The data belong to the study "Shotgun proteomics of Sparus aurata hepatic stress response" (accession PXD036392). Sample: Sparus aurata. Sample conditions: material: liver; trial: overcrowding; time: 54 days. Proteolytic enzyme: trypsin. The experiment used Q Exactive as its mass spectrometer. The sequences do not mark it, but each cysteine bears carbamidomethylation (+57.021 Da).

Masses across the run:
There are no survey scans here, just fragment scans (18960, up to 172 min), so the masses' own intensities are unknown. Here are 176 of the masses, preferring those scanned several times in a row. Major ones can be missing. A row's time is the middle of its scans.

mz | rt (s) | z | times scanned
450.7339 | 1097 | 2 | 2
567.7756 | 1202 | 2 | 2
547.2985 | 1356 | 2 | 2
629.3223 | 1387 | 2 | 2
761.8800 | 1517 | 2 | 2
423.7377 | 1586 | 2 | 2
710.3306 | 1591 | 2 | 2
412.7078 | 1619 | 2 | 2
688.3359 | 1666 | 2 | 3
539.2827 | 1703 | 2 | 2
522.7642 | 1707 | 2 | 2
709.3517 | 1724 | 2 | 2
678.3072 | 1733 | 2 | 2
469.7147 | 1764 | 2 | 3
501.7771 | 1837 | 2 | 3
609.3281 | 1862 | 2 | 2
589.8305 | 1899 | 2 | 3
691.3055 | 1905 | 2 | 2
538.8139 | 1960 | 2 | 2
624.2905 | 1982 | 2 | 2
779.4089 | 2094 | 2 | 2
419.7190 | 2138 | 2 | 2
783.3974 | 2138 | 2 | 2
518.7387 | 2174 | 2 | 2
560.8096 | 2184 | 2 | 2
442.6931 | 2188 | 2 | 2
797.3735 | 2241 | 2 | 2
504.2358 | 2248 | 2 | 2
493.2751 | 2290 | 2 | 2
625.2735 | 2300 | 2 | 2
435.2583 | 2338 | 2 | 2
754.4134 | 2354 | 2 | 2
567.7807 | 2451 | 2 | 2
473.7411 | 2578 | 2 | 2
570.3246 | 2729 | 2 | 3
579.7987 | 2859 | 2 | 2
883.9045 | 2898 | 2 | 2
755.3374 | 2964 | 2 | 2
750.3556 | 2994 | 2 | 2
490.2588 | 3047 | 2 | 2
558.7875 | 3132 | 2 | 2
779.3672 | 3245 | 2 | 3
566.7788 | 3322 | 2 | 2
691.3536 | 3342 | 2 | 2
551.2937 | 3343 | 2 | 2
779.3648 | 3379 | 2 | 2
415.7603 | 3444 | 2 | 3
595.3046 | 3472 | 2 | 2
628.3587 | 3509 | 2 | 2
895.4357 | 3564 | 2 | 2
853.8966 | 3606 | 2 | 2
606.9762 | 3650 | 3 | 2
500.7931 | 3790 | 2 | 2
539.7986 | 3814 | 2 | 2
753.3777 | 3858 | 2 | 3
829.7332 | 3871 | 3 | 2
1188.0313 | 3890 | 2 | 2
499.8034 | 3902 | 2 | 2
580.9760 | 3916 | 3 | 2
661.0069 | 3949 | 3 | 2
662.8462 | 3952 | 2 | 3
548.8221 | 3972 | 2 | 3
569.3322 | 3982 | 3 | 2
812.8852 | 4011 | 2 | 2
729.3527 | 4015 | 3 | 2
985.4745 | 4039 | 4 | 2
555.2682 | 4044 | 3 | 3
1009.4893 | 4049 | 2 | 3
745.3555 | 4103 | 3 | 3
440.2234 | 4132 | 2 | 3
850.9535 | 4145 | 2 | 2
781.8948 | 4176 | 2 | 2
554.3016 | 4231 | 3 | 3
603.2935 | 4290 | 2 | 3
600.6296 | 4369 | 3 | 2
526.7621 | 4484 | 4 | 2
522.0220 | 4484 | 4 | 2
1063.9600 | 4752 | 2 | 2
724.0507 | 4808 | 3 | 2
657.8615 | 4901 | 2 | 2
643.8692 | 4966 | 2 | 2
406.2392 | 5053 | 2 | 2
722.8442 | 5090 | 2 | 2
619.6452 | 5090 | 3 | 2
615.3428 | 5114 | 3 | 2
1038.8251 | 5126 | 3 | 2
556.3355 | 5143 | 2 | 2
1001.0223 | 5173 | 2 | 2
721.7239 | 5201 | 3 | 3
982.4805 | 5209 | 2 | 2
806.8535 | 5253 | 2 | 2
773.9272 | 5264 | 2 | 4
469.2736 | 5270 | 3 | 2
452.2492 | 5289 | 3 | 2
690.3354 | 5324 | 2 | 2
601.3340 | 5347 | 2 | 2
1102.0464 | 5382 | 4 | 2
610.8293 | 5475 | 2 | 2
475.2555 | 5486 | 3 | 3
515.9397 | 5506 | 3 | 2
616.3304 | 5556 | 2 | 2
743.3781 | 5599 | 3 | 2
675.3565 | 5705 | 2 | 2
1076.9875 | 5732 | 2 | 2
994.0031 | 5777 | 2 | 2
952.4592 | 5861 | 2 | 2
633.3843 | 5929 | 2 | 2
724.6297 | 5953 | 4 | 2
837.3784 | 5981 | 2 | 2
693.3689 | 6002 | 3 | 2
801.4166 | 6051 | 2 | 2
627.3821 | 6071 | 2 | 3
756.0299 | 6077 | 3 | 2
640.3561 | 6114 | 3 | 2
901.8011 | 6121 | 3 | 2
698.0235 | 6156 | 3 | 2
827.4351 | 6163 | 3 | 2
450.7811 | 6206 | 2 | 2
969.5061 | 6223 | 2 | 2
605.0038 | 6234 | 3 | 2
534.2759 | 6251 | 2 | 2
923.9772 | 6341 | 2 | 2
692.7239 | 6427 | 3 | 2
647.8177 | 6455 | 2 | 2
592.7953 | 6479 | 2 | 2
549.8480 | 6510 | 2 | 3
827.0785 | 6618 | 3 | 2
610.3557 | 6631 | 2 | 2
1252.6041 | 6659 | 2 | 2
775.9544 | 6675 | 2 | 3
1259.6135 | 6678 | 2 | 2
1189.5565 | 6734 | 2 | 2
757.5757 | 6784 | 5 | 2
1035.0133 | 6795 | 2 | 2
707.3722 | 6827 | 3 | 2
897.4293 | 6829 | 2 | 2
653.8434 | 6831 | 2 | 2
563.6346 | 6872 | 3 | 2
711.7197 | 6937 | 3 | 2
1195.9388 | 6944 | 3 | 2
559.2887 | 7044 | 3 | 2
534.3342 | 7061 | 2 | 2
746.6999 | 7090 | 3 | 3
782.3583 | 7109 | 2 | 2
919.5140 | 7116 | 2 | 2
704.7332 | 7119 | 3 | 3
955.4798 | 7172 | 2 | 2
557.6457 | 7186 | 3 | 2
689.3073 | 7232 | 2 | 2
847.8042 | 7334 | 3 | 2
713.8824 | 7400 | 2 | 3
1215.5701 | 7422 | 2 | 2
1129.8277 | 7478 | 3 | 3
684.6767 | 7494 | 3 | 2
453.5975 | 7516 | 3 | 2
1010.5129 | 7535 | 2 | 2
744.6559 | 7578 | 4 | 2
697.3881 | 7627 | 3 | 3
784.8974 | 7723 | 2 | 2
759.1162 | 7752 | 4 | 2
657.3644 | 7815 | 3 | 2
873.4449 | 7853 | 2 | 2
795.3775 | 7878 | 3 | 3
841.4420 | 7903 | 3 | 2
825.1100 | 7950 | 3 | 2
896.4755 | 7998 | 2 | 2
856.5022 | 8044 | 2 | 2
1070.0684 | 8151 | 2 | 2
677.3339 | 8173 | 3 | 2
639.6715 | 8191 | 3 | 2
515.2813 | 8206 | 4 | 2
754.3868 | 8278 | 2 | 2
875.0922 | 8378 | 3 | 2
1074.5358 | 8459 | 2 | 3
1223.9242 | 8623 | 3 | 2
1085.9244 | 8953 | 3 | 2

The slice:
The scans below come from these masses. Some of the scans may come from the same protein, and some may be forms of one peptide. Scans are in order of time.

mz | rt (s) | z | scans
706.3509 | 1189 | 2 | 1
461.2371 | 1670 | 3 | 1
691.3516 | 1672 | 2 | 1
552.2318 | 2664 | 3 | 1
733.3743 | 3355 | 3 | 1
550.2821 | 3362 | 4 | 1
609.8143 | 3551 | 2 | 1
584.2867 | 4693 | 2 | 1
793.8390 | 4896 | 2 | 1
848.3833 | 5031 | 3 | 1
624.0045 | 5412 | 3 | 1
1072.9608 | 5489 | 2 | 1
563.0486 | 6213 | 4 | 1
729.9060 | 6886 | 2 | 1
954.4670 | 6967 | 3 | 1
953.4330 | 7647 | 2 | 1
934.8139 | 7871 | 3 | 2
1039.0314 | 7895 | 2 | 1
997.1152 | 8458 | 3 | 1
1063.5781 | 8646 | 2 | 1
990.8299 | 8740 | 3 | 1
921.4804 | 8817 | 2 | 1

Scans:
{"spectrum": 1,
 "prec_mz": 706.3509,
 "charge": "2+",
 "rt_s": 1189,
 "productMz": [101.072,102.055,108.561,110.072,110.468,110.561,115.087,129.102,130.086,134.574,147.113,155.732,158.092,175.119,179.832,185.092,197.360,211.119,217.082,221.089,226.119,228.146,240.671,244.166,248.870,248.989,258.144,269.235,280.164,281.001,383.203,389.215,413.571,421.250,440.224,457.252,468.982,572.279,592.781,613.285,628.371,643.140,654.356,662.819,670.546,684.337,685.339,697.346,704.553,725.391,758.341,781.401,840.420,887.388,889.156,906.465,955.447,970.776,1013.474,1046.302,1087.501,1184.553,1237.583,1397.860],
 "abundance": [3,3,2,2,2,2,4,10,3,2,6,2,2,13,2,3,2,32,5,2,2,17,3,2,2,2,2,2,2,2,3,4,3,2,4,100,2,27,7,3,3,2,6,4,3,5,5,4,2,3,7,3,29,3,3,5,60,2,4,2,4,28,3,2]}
Explained peaks: {"175.119": "y1", "457.252": "y4", "572.279": "y5", "758.341": "y7", "887.388": "y8", "1087.501": "y10", "1184.553": "y11", "592.781": "y11^2", "228.146": "b2", "654.356": "b6", "725.391": "b7", "840.420": "b8", "955.447": "b9", "1237.583": "b12", "158.092": "y1-NH3", "383.203": "y3-NH3", "440.224": "y4-NH3", "211.119": "b2-NH3", "697.346": "parent-H2O^2", "226.119": "PQ internal", "613.285": "PTVEAD internal", "101.072": "imm Q", "102.055": "imm E"}
Suggested sequence: ARPTVEADDGPQR, 99%

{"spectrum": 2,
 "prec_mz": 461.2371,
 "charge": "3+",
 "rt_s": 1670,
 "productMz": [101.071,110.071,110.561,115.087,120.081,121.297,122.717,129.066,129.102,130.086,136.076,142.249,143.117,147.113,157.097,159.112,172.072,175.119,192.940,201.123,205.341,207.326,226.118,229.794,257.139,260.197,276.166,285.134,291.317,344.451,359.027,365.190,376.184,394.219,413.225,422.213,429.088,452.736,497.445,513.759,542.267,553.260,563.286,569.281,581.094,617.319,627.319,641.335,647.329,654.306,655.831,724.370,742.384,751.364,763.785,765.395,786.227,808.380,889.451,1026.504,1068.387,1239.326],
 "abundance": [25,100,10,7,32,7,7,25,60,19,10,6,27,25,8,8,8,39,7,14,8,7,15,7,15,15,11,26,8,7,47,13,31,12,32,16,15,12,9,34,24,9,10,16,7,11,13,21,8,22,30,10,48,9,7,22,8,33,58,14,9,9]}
Explained peaks: {"175.119": "y1", "276.166": "y2", "413.225": "y3", "542.267": "y4", "641.335": "y5", "742.384": "y6", "889.451": "y7", "1026.504": "y8", "513.759": "y8^2", "627.319": "y11^2", "655.831": "y12^2", "129.066": "b2", "724.370": "y6-H2O", "101.071": "a2", "172.072": "GGG internal", "201.123": "TV internal", "257.139": "HF-CO internal", "285.134": "HF internal", "365.190": "GGIH internal", "110.071": "imm H", "120.081": "imm F"}
Suggested sequence: AGGGIHFTVEHTR, 99%

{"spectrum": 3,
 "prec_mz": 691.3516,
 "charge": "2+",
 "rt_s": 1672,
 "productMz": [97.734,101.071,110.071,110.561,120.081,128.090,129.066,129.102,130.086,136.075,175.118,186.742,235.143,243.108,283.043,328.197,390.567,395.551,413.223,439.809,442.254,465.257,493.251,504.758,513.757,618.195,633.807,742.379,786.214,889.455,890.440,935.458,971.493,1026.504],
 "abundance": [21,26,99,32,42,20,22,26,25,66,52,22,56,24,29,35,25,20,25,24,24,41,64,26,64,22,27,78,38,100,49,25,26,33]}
Same neutral mass as scan 2, in a different charge state and at about the same time. The peaks in common include scan 2's b2, y1, y3, y6, y7, y8 and y8^2.
Explained peaks: {"175.118": "y1", "413.223": "y3", "742.379": "y6", "889.455": "y7", "1026.504": "y8", "513.757": "y8^2", "129.066": "b2", "243.108": "b4", "493.251": "b6", "504.758": "y8-H2O^2", "101.071": "a2", "465.257": "a6", "110.071": "imm H", "120.081": "imm F"}
Suggested sequence: AGGGIHFTVEHTR, 99%

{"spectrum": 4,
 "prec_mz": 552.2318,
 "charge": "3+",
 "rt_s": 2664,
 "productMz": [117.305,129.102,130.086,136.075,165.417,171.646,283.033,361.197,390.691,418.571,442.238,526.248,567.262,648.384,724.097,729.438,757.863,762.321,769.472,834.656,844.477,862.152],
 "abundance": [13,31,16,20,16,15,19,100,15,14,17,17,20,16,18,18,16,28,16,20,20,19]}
Explained peaks: {"361.197": "y2", "567.262": "y9^2", "762.321": "y13^2"}
Suggested sequence: MSDMGPDKTDTDWR, 60%

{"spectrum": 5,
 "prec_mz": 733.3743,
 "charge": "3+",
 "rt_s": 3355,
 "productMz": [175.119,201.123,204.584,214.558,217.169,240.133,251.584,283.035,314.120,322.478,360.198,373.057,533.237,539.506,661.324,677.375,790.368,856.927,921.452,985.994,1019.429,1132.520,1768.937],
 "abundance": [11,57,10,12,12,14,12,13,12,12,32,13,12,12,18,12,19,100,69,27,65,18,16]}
Explained peaks: {"175.119": "y1", "360.198": "y3", "661.324": "y6", "790.368": "y7", "1019.429": "y10", "1132.520": "y11", "856.927": "y16^2", "921.452": "y17^2", "201.123": "a2"}
Suggested sequence: DLKEPDRVLIGGDETAEGQR, 90%

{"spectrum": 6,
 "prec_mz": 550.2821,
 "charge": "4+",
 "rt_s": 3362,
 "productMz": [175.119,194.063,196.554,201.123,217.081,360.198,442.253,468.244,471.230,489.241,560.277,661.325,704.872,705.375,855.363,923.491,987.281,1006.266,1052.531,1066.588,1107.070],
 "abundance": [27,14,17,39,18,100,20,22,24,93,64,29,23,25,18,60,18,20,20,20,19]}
Same neutral mass as scan 5, at another charge and at about the same time. Recurring here: that scan's y1, y3 and y6.
Explained peaks: {"175.119": "y1", "360.198": "y3", "489.241": "y4", "560.277": "y5", "661.325": "y6", "1066.588": "b9", "704.872": "b13^2", "471.230": "y4-H2O", "468.244": "b4-H2O", "201.123": "a2", "705.375": "b13^2 iso1"}
Suggested sequence: DLKEPDRVLIGGDETAEGQR, 90%

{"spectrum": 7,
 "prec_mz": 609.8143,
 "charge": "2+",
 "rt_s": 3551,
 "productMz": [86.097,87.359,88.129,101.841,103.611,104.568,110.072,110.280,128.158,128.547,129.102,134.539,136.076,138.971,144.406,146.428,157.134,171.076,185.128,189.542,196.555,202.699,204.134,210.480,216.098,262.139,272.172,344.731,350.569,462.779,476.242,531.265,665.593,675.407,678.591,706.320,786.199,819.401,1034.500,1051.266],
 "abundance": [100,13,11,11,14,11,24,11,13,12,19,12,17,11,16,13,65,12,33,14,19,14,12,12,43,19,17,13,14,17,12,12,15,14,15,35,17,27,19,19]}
Explained peaks: {"262.139": "y2", "706.320": "y6", "819.401": "y7", "1034.500": "y9", "185.128": "b2", "129.102": "y1-H2O", "157.134": "a2", "86.097": "imm L/I"}
Suggested sequence: ALSQLDDTLDK, 90%

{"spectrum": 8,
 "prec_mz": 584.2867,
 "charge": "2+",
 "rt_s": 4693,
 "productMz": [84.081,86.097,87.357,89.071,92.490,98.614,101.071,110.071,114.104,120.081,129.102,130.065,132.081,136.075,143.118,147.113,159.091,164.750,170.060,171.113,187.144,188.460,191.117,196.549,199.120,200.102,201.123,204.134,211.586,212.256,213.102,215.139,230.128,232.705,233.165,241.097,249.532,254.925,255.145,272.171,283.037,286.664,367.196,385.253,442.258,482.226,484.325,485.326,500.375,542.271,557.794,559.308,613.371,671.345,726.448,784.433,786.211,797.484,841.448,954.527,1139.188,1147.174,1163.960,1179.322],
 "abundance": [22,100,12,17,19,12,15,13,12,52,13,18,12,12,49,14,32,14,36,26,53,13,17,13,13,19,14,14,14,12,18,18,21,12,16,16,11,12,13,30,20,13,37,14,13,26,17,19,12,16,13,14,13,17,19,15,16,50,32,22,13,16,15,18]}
Explained peaks: {"147.113": "y1", "204.134": "y2", "367.196": "y3", "482.226": "y4", "129.102": "y1-H2O", "230.128": "a2", "84.081": "imm K-NH3", "86.097": "imm L/I", "136.075": "imm Y", "159.091": "imm W"}
Suggested sequence: WASLVEDYGK, 55%
Probably mixed in: AVAQALEVIPR, 2+, precursor 583.85. Ions: b2 171.113, y2 272.171, y3 385.253, y4 484.325, y5 613.371, y6 726.448, y7 797.484

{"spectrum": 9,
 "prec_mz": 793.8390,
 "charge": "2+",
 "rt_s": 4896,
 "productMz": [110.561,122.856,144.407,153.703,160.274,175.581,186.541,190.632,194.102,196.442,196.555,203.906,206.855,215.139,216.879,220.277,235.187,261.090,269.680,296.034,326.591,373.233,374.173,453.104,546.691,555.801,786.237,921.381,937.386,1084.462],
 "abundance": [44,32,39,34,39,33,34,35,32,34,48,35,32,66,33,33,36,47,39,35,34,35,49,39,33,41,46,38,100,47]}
Explained peaks: {"937.386": "y8", "1084.462": "y9", "374.173": "b3", "215.139": "a2"}
Suggested sequence: ELMEFAENESMEK, 90%

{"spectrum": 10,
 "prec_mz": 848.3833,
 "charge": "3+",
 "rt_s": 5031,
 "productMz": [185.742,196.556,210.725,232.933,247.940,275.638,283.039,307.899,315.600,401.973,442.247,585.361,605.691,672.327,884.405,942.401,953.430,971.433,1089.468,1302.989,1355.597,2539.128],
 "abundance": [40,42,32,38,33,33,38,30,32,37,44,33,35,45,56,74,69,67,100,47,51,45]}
Explained peaks: {"942.401": "y8", "1089.468": "y9", "672.327": "b6", "884.405": "b8", "971.433": "b9", "1355.597": "b13", "953.430": "b9-H2O"}
Suggested sequence: ELREGSPDSPATDVFSYSEEAEK, 90%

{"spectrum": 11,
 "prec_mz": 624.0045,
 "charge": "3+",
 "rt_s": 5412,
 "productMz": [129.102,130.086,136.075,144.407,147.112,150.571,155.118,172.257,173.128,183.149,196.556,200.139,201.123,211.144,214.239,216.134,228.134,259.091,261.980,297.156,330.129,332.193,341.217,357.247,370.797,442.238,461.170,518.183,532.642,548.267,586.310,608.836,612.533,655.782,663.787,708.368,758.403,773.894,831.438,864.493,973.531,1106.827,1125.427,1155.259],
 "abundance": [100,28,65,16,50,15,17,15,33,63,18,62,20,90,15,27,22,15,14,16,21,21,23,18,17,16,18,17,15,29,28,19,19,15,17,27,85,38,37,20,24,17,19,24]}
Explained peaks: {"147.112": "y1", "332.193": "y3", "548.267": "y5", "758.403": "y7", "973.531": "y9", "708.368": "y13^2", "773.894": "y14^2", "586.310": "y16^3", "211.144": "b2", "129.102": "y1-H2O", "130.086": "y1-NH3", "183.149": "a2", "330.129": "AEE internal", "461.170": "MAEE internal"}
Suggested sequence: LPLMAEEISKPLSEANK, 99%

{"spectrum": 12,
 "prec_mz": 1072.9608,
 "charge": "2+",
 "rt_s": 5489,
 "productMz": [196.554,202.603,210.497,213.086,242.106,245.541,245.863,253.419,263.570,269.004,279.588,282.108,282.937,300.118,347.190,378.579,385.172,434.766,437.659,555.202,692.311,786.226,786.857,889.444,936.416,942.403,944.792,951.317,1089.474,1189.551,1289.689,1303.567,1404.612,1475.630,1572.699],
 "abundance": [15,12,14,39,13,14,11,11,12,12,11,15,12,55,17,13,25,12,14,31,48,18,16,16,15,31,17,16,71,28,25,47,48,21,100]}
Explained peaks: {"347.190": "y3", "692.311": "y6", "942.403": "y8", "1089.474": "y9", "1303.567": "y11", "1404.612": "y12", "1475.630": "y13", "1572.699": "y14", "786.857": "y14^2", "936.416": "y17^2", "555.202": "b6-H2O", "213.086": "PD internal", "282.108": "SPD-H2O internal", "300.118": "SPD internal", "385.172": "PATD internal"}
Suggested sequence: EGSPDSPATDVFSYSEEAEK, 90%

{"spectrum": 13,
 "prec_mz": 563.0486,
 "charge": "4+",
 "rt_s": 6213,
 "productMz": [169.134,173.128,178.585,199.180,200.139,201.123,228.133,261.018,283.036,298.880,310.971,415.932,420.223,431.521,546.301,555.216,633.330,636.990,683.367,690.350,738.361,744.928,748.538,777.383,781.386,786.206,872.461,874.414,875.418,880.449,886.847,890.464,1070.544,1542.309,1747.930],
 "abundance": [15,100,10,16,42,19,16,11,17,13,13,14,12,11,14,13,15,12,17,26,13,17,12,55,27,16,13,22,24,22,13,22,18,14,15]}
Explained peaks: {"874.414": "y6", "1070.544": "y8", "201.123": "b2", "890.464": "b16^2", "173.128": "a2", "738.361": "PVFQEH internal", "875.418": "y6 iso1"}
Suggested sequence: SILLNSHTDVVPVFQEHWK, 60%

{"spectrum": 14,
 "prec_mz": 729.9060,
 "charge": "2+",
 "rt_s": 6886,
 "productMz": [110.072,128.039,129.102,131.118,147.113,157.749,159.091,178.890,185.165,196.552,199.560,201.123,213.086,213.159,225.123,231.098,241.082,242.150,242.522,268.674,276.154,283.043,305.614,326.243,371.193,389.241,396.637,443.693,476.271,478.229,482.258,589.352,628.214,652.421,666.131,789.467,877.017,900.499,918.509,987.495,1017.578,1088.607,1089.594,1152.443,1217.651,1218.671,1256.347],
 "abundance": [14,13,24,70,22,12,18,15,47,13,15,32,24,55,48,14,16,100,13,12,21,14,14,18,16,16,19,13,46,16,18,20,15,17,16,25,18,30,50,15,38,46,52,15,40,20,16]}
Explained peaks: {"147.113": "y1", "276.154": "y2", "389.241": "y3", "476.271": "y4", "589.352": "y5", "789.467": "y7", "918.509": "y8", "1017.578": "y9", "1088.607": "y10", "1217.651": "y11", "242.150": "b2", "371.193": "b3", "129.102": "y1-H2O", "900.499": "y8-H2O", "225.123": "b2-NH3", "201.123": "SL internal"}
Suggested sequence: LQEAVESLLSLEK, 99%

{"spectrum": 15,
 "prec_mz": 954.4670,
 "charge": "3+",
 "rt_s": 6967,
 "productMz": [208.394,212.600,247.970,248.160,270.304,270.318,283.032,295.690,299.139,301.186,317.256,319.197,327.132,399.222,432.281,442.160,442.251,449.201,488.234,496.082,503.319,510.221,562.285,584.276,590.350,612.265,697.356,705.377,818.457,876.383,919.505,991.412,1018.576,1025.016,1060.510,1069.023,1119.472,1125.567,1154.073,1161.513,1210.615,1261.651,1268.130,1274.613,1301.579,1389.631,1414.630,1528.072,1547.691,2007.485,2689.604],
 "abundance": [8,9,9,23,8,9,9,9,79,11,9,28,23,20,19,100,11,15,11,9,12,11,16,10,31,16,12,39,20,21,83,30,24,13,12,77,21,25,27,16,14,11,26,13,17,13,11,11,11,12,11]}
Explained peaks: {"248.160": "y2", "319.197": "y3", "432.281": "y4", "503.319": "y5", "590.350": "y6", "705.377": "y7", "818.457": "y8", "919.505": "y9", "1018.576": "y10", "1261.651": "y12", "1069.023": "y19^2", "1125.567": "y20^2", "1154.073": "y21^2", "1210.615": "y22^2", "1268.130": "y23^2", "327.132": "b2", "442.160": "b3", "612.265": "b5", "301.186": "y3-H2O", "1060.510": "y19-NH3^2", "562.285": "b9-H2O^2", "299.139": "a2", "399.222": "DLGL internal", "449.201": "YDLG internal"}
Suggested sequence: YYDLGLPYRDQTDDQVTIDSALATK, 99%

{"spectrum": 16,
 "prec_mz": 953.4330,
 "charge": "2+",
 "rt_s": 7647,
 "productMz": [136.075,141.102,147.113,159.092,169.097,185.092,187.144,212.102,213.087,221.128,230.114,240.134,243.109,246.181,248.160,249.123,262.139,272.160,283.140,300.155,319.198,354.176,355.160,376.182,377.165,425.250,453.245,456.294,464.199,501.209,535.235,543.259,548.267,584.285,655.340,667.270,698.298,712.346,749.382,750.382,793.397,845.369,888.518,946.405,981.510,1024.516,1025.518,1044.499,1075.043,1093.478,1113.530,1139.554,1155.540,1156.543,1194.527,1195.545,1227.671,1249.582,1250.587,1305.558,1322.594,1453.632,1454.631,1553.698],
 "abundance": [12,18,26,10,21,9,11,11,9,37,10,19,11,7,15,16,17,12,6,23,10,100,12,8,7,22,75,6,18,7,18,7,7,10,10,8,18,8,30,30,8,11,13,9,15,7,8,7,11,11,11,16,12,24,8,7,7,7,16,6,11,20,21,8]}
Explained peaks: -
Suggested sequence: unidentified

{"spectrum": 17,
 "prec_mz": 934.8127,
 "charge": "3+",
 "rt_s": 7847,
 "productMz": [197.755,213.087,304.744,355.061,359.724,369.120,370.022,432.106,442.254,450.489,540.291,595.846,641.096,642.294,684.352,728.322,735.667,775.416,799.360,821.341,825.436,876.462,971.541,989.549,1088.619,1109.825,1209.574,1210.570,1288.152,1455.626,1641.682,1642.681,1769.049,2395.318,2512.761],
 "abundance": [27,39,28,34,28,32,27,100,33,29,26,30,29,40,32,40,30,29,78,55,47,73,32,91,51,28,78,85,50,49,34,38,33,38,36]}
Explained peaks: {"775.416": "y7", "876.462": "y8", "989.549": "y9", "1088.619": "y10", "1288.152": "y23^2", "825.436": "b7", "971.541": "y9-H2O"}
Suggested sequence: LNPMNRVPVMEDNGFVLTESDAILK, 90%

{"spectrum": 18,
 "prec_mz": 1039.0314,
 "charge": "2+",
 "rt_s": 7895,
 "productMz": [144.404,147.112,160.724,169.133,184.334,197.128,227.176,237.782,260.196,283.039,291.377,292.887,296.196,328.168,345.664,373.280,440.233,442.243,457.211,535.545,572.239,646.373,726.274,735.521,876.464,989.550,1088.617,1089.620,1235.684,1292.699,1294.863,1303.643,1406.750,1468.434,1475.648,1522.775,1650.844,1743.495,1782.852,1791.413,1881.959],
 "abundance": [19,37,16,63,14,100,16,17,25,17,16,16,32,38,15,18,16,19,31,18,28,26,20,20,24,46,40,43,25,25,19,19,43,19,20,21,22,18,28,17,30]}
Compared with scan 17, this peptide measures about 725.37 Da lighter. The peaks in common include that scan's y8, y9 and y10.
Explained peaks: {"147.112": "y1", "260.196": "y2", "373.280": "y3", "646.373": "y6", "876.464": "y8", "989.550": "y9", "1088.617": "y10", "1235.684": "y11", "1292.699": "y12", "1406.750": "y13", "197.128": "b2", "296.196": "b3", "169.133": "a2", "227.176": "IL internal", "328.168": "PVM internal", "457.211": "PVME internal", "572.239": "PVMED internal", "1089.620": "y10 iso1"}
Suggested sequence: VPVMEDNGFVLTESDAILK, 99%

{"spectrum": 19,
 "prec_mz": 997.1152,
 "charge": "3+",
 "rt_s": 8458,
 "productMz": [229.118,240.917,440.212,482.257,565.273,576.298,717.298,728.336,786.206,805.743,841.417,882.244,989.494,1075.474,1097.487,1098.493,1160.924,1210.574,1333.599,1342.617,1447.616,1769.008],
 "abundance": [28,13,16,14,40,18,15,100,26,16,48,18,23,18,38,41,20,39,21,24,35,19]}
Explained peaks: {"565.273": "y4", "728.336": "y5", "841.417": "y6", "1447.616": "y11", "1097.487": "b10", "1210.574": "b11", "229.118": "DL internal", "1098.493": "b10 iso1"}
Suggested sequence: KGDLYFNSGDLMTVDDDNFIYFQDR picked at isotope +1, 90%

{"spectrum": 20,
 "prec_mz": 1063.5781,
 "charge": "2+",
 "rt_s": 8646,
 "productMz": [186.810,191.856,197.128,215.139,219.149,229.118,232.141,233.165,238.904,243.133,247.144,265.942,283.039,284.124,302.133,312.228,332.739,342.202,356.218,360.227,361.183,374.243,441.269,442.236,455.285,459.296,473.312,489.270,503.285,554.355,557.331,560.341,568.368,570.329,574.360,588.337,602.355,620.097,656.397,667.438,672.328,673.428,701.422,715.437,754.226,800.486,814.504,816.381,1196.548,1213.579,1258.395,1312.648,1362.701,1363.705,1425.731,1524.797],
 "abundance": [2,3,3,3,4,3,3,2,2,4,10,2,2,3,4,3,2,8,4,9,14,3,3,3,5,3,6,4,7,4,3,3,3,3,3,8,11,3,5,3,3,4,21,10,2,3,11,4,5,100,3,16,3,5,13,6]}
Explained peaks: {"232.141": "y2", "361.183": "y3", "672.328": "y6", "816.381": "y8", "1213.579": "y12", "1312.648": "y13", "1425.731": "y14", "1524.797": "y15", "247.144": "b2", "360.227": "b3", "473.312": "b4", "602.355": "b5", "701.422": "b6", "814.504": "b7", "1196.548": "y12-NH3", "219.149": "a2", "574.360": "a5", "673.428": "a6", "197.128": "VP internal", "215.139": "LE-CO internal", "229.118": "EV internal", "243.133": "LE internal", "312.228": "VLV internal", "342.202": "LEV internal", "356.218": "ILE internal", "374.243": "FIL internal", "441.269": "EVLV internal", "455.285": "ILEV internal", "503.285": "FILE internal"}
Suggested sequence: VFILEVLVPAQTGSPVDEGR, 99%

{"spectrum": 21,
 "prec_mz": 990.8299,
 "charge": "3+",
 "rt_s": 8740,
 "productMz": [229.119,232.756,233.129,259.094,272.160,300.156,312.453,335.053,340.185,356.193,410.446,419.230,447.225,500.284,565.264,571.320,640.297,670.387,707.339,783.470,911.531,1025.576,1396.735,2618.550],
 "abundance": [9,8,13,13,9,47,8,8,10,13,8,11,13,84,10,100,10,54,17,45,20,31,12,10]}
Explained peaks: {"500.284": "y4", "571.320": "y5", "670.387": "y6", "783.470": "y7", "911.531": "y8", "1025.576": "y9", "1396.735": "y12", "300.156": "b3", "447.225": "b4", "707.339": "b6", "272.160": "a3", "419.230": "a4", "229.119": "EV internal", "259.094": "EE internal", "340.185": "PEI internal", "356.193": "INQ internal", "640.297": "PEIGNE internal"}
Suggested sequence: AEVFPYPEIGNEEVEEINQLVAPVER, 90%

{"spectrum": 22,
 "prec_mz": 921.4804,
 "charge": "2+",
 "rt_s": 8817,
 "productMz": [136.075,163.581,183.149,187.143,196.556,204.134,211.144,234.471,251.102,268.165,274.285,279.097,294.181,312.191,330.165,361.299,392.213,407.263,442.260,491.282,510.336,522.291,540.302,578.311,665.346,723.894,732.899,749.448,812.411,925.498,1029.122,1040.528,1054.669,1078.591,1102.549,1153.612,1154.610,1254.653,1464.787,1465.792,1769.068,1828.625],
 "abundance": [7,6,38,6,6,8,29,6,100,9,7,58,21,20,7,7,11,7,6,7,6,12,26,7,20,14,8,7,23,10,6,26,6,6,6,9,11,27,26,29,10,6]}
Explained peaks: {"204.134": "y2", "392.213": "y4", "491.282": "y5", "578.311": "y6", "665.346": "y7", "812.411": "y8", "925.498": "y9", "1040.528": "y10", "1153.612": "y11", "1254.653": "y12", "1464.787": "y14", "732.899": "y14^2", "279.097": "b2", "723.894": "y14-H2O^2", "251.102": "a2", "183.149": "PL-CO internal", "211.144": "PL internal", "294.181": "PLT-H2O internal", "312.191": "PLT internal", "330.165": "TLD internal", "540.302": "PLTLD internal", "136.075": "imm Y", "1154.610": "y11 iso1", "1465.792": "y14 iso1"}
Suggested sequence: DYVPLTLDIFSSVTSGK, 99%

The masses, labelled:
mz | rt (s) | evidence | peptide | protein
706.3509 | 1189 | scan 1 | ARPTVEADDGPQR | EIF4B
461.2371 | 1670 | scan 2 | AGGGIHFTVEHTR | AMDHD1
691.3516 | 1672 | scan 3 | AGGGIHFTVEHTR | AMDHD1
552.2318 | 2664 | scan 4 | MSDMGPDKTDTDWR (uncertain) | EIF4B, if the peptide is right
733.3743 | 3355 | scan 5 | DLKEPDRVLIGGDETAEGQR | UGDH
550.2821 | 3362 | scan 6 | DLKEPDRVLIGGDETAEGQR | UGDH
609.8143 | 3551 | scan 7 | ALSQLDDTLDK | gstt2
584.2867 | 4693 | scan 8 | WASLVEDYGK (uncertain) | PSMD12, if the peptide is right
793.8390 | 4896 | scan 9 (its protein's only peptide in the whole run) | ELMEFAENESMEK | MRI1 (rests on one peptide)
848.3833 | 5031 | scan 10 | ELREGSPDSPATDVFSYSEEAEK | PSMD12
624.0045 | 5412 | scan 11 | LPLMAEEISKPLSEANK | FLOT1
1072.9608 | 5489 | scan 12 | EGSPDSPATDVFSYSEEAEK | PSMD12
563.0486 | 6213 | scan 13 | SILLNSHTDVVPVFQEHWK (uncertain) | ACY1, if the peptide is right
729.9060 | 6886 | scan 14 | LQEAVESLLSLEK | PSMD12
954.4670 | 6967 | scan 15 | YYDLGLPYRDQTDDQVTIDSALATK | IDH2
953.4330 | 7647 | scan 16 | not assigned | -
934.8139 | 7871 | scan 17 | LNPMNRVPVMEDNGFVLTESDAILK | gstt2
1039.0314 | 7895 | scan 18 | VPVMEDNGFVLTESDAILK | gstt2
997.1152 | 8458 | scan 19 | KGDLYFNSGDLMTVDDDNFIYFQDR picked at isotope +1 | long-chain-fatty-acid--CoA ligase (A0A671VXI1)
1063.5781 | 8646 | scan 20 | VFILEVLVPAQTGSPVDEGR | gstt2
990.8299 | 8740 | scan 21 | AEVFPYPEIGNEEVEEINQLVAPVER | ACAD9
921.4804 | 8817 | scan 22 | DYVPLTLDIFSSVTSGK | long-chain-fatty-acid--CoA ligase (A0A671VXI1)

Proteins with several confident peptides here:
- Scans 7, 17, 18 and 20: 4 peptides of glutathione transferase (gstt2, A0A671U3S8). These scans cover residues 95-119, 160-179 and 183-193 of its 271 residues.
- Scans 10, 12 and 14: 3 peptides of Proteasome 26S subunit, non-ATPase 12 (PSMD12, A0A671ULZ7). These scans cover residues 61-73 and 348-370 of its 469 residues. Scan 8 may belong here too.
- Scans 19 and 22: 2 peptides of long-chain-fatty-acid--CoA ligase (LOC115587047, A0A671VXI1). These scans cover residues 450-474 and 595-611 of its 614 residues.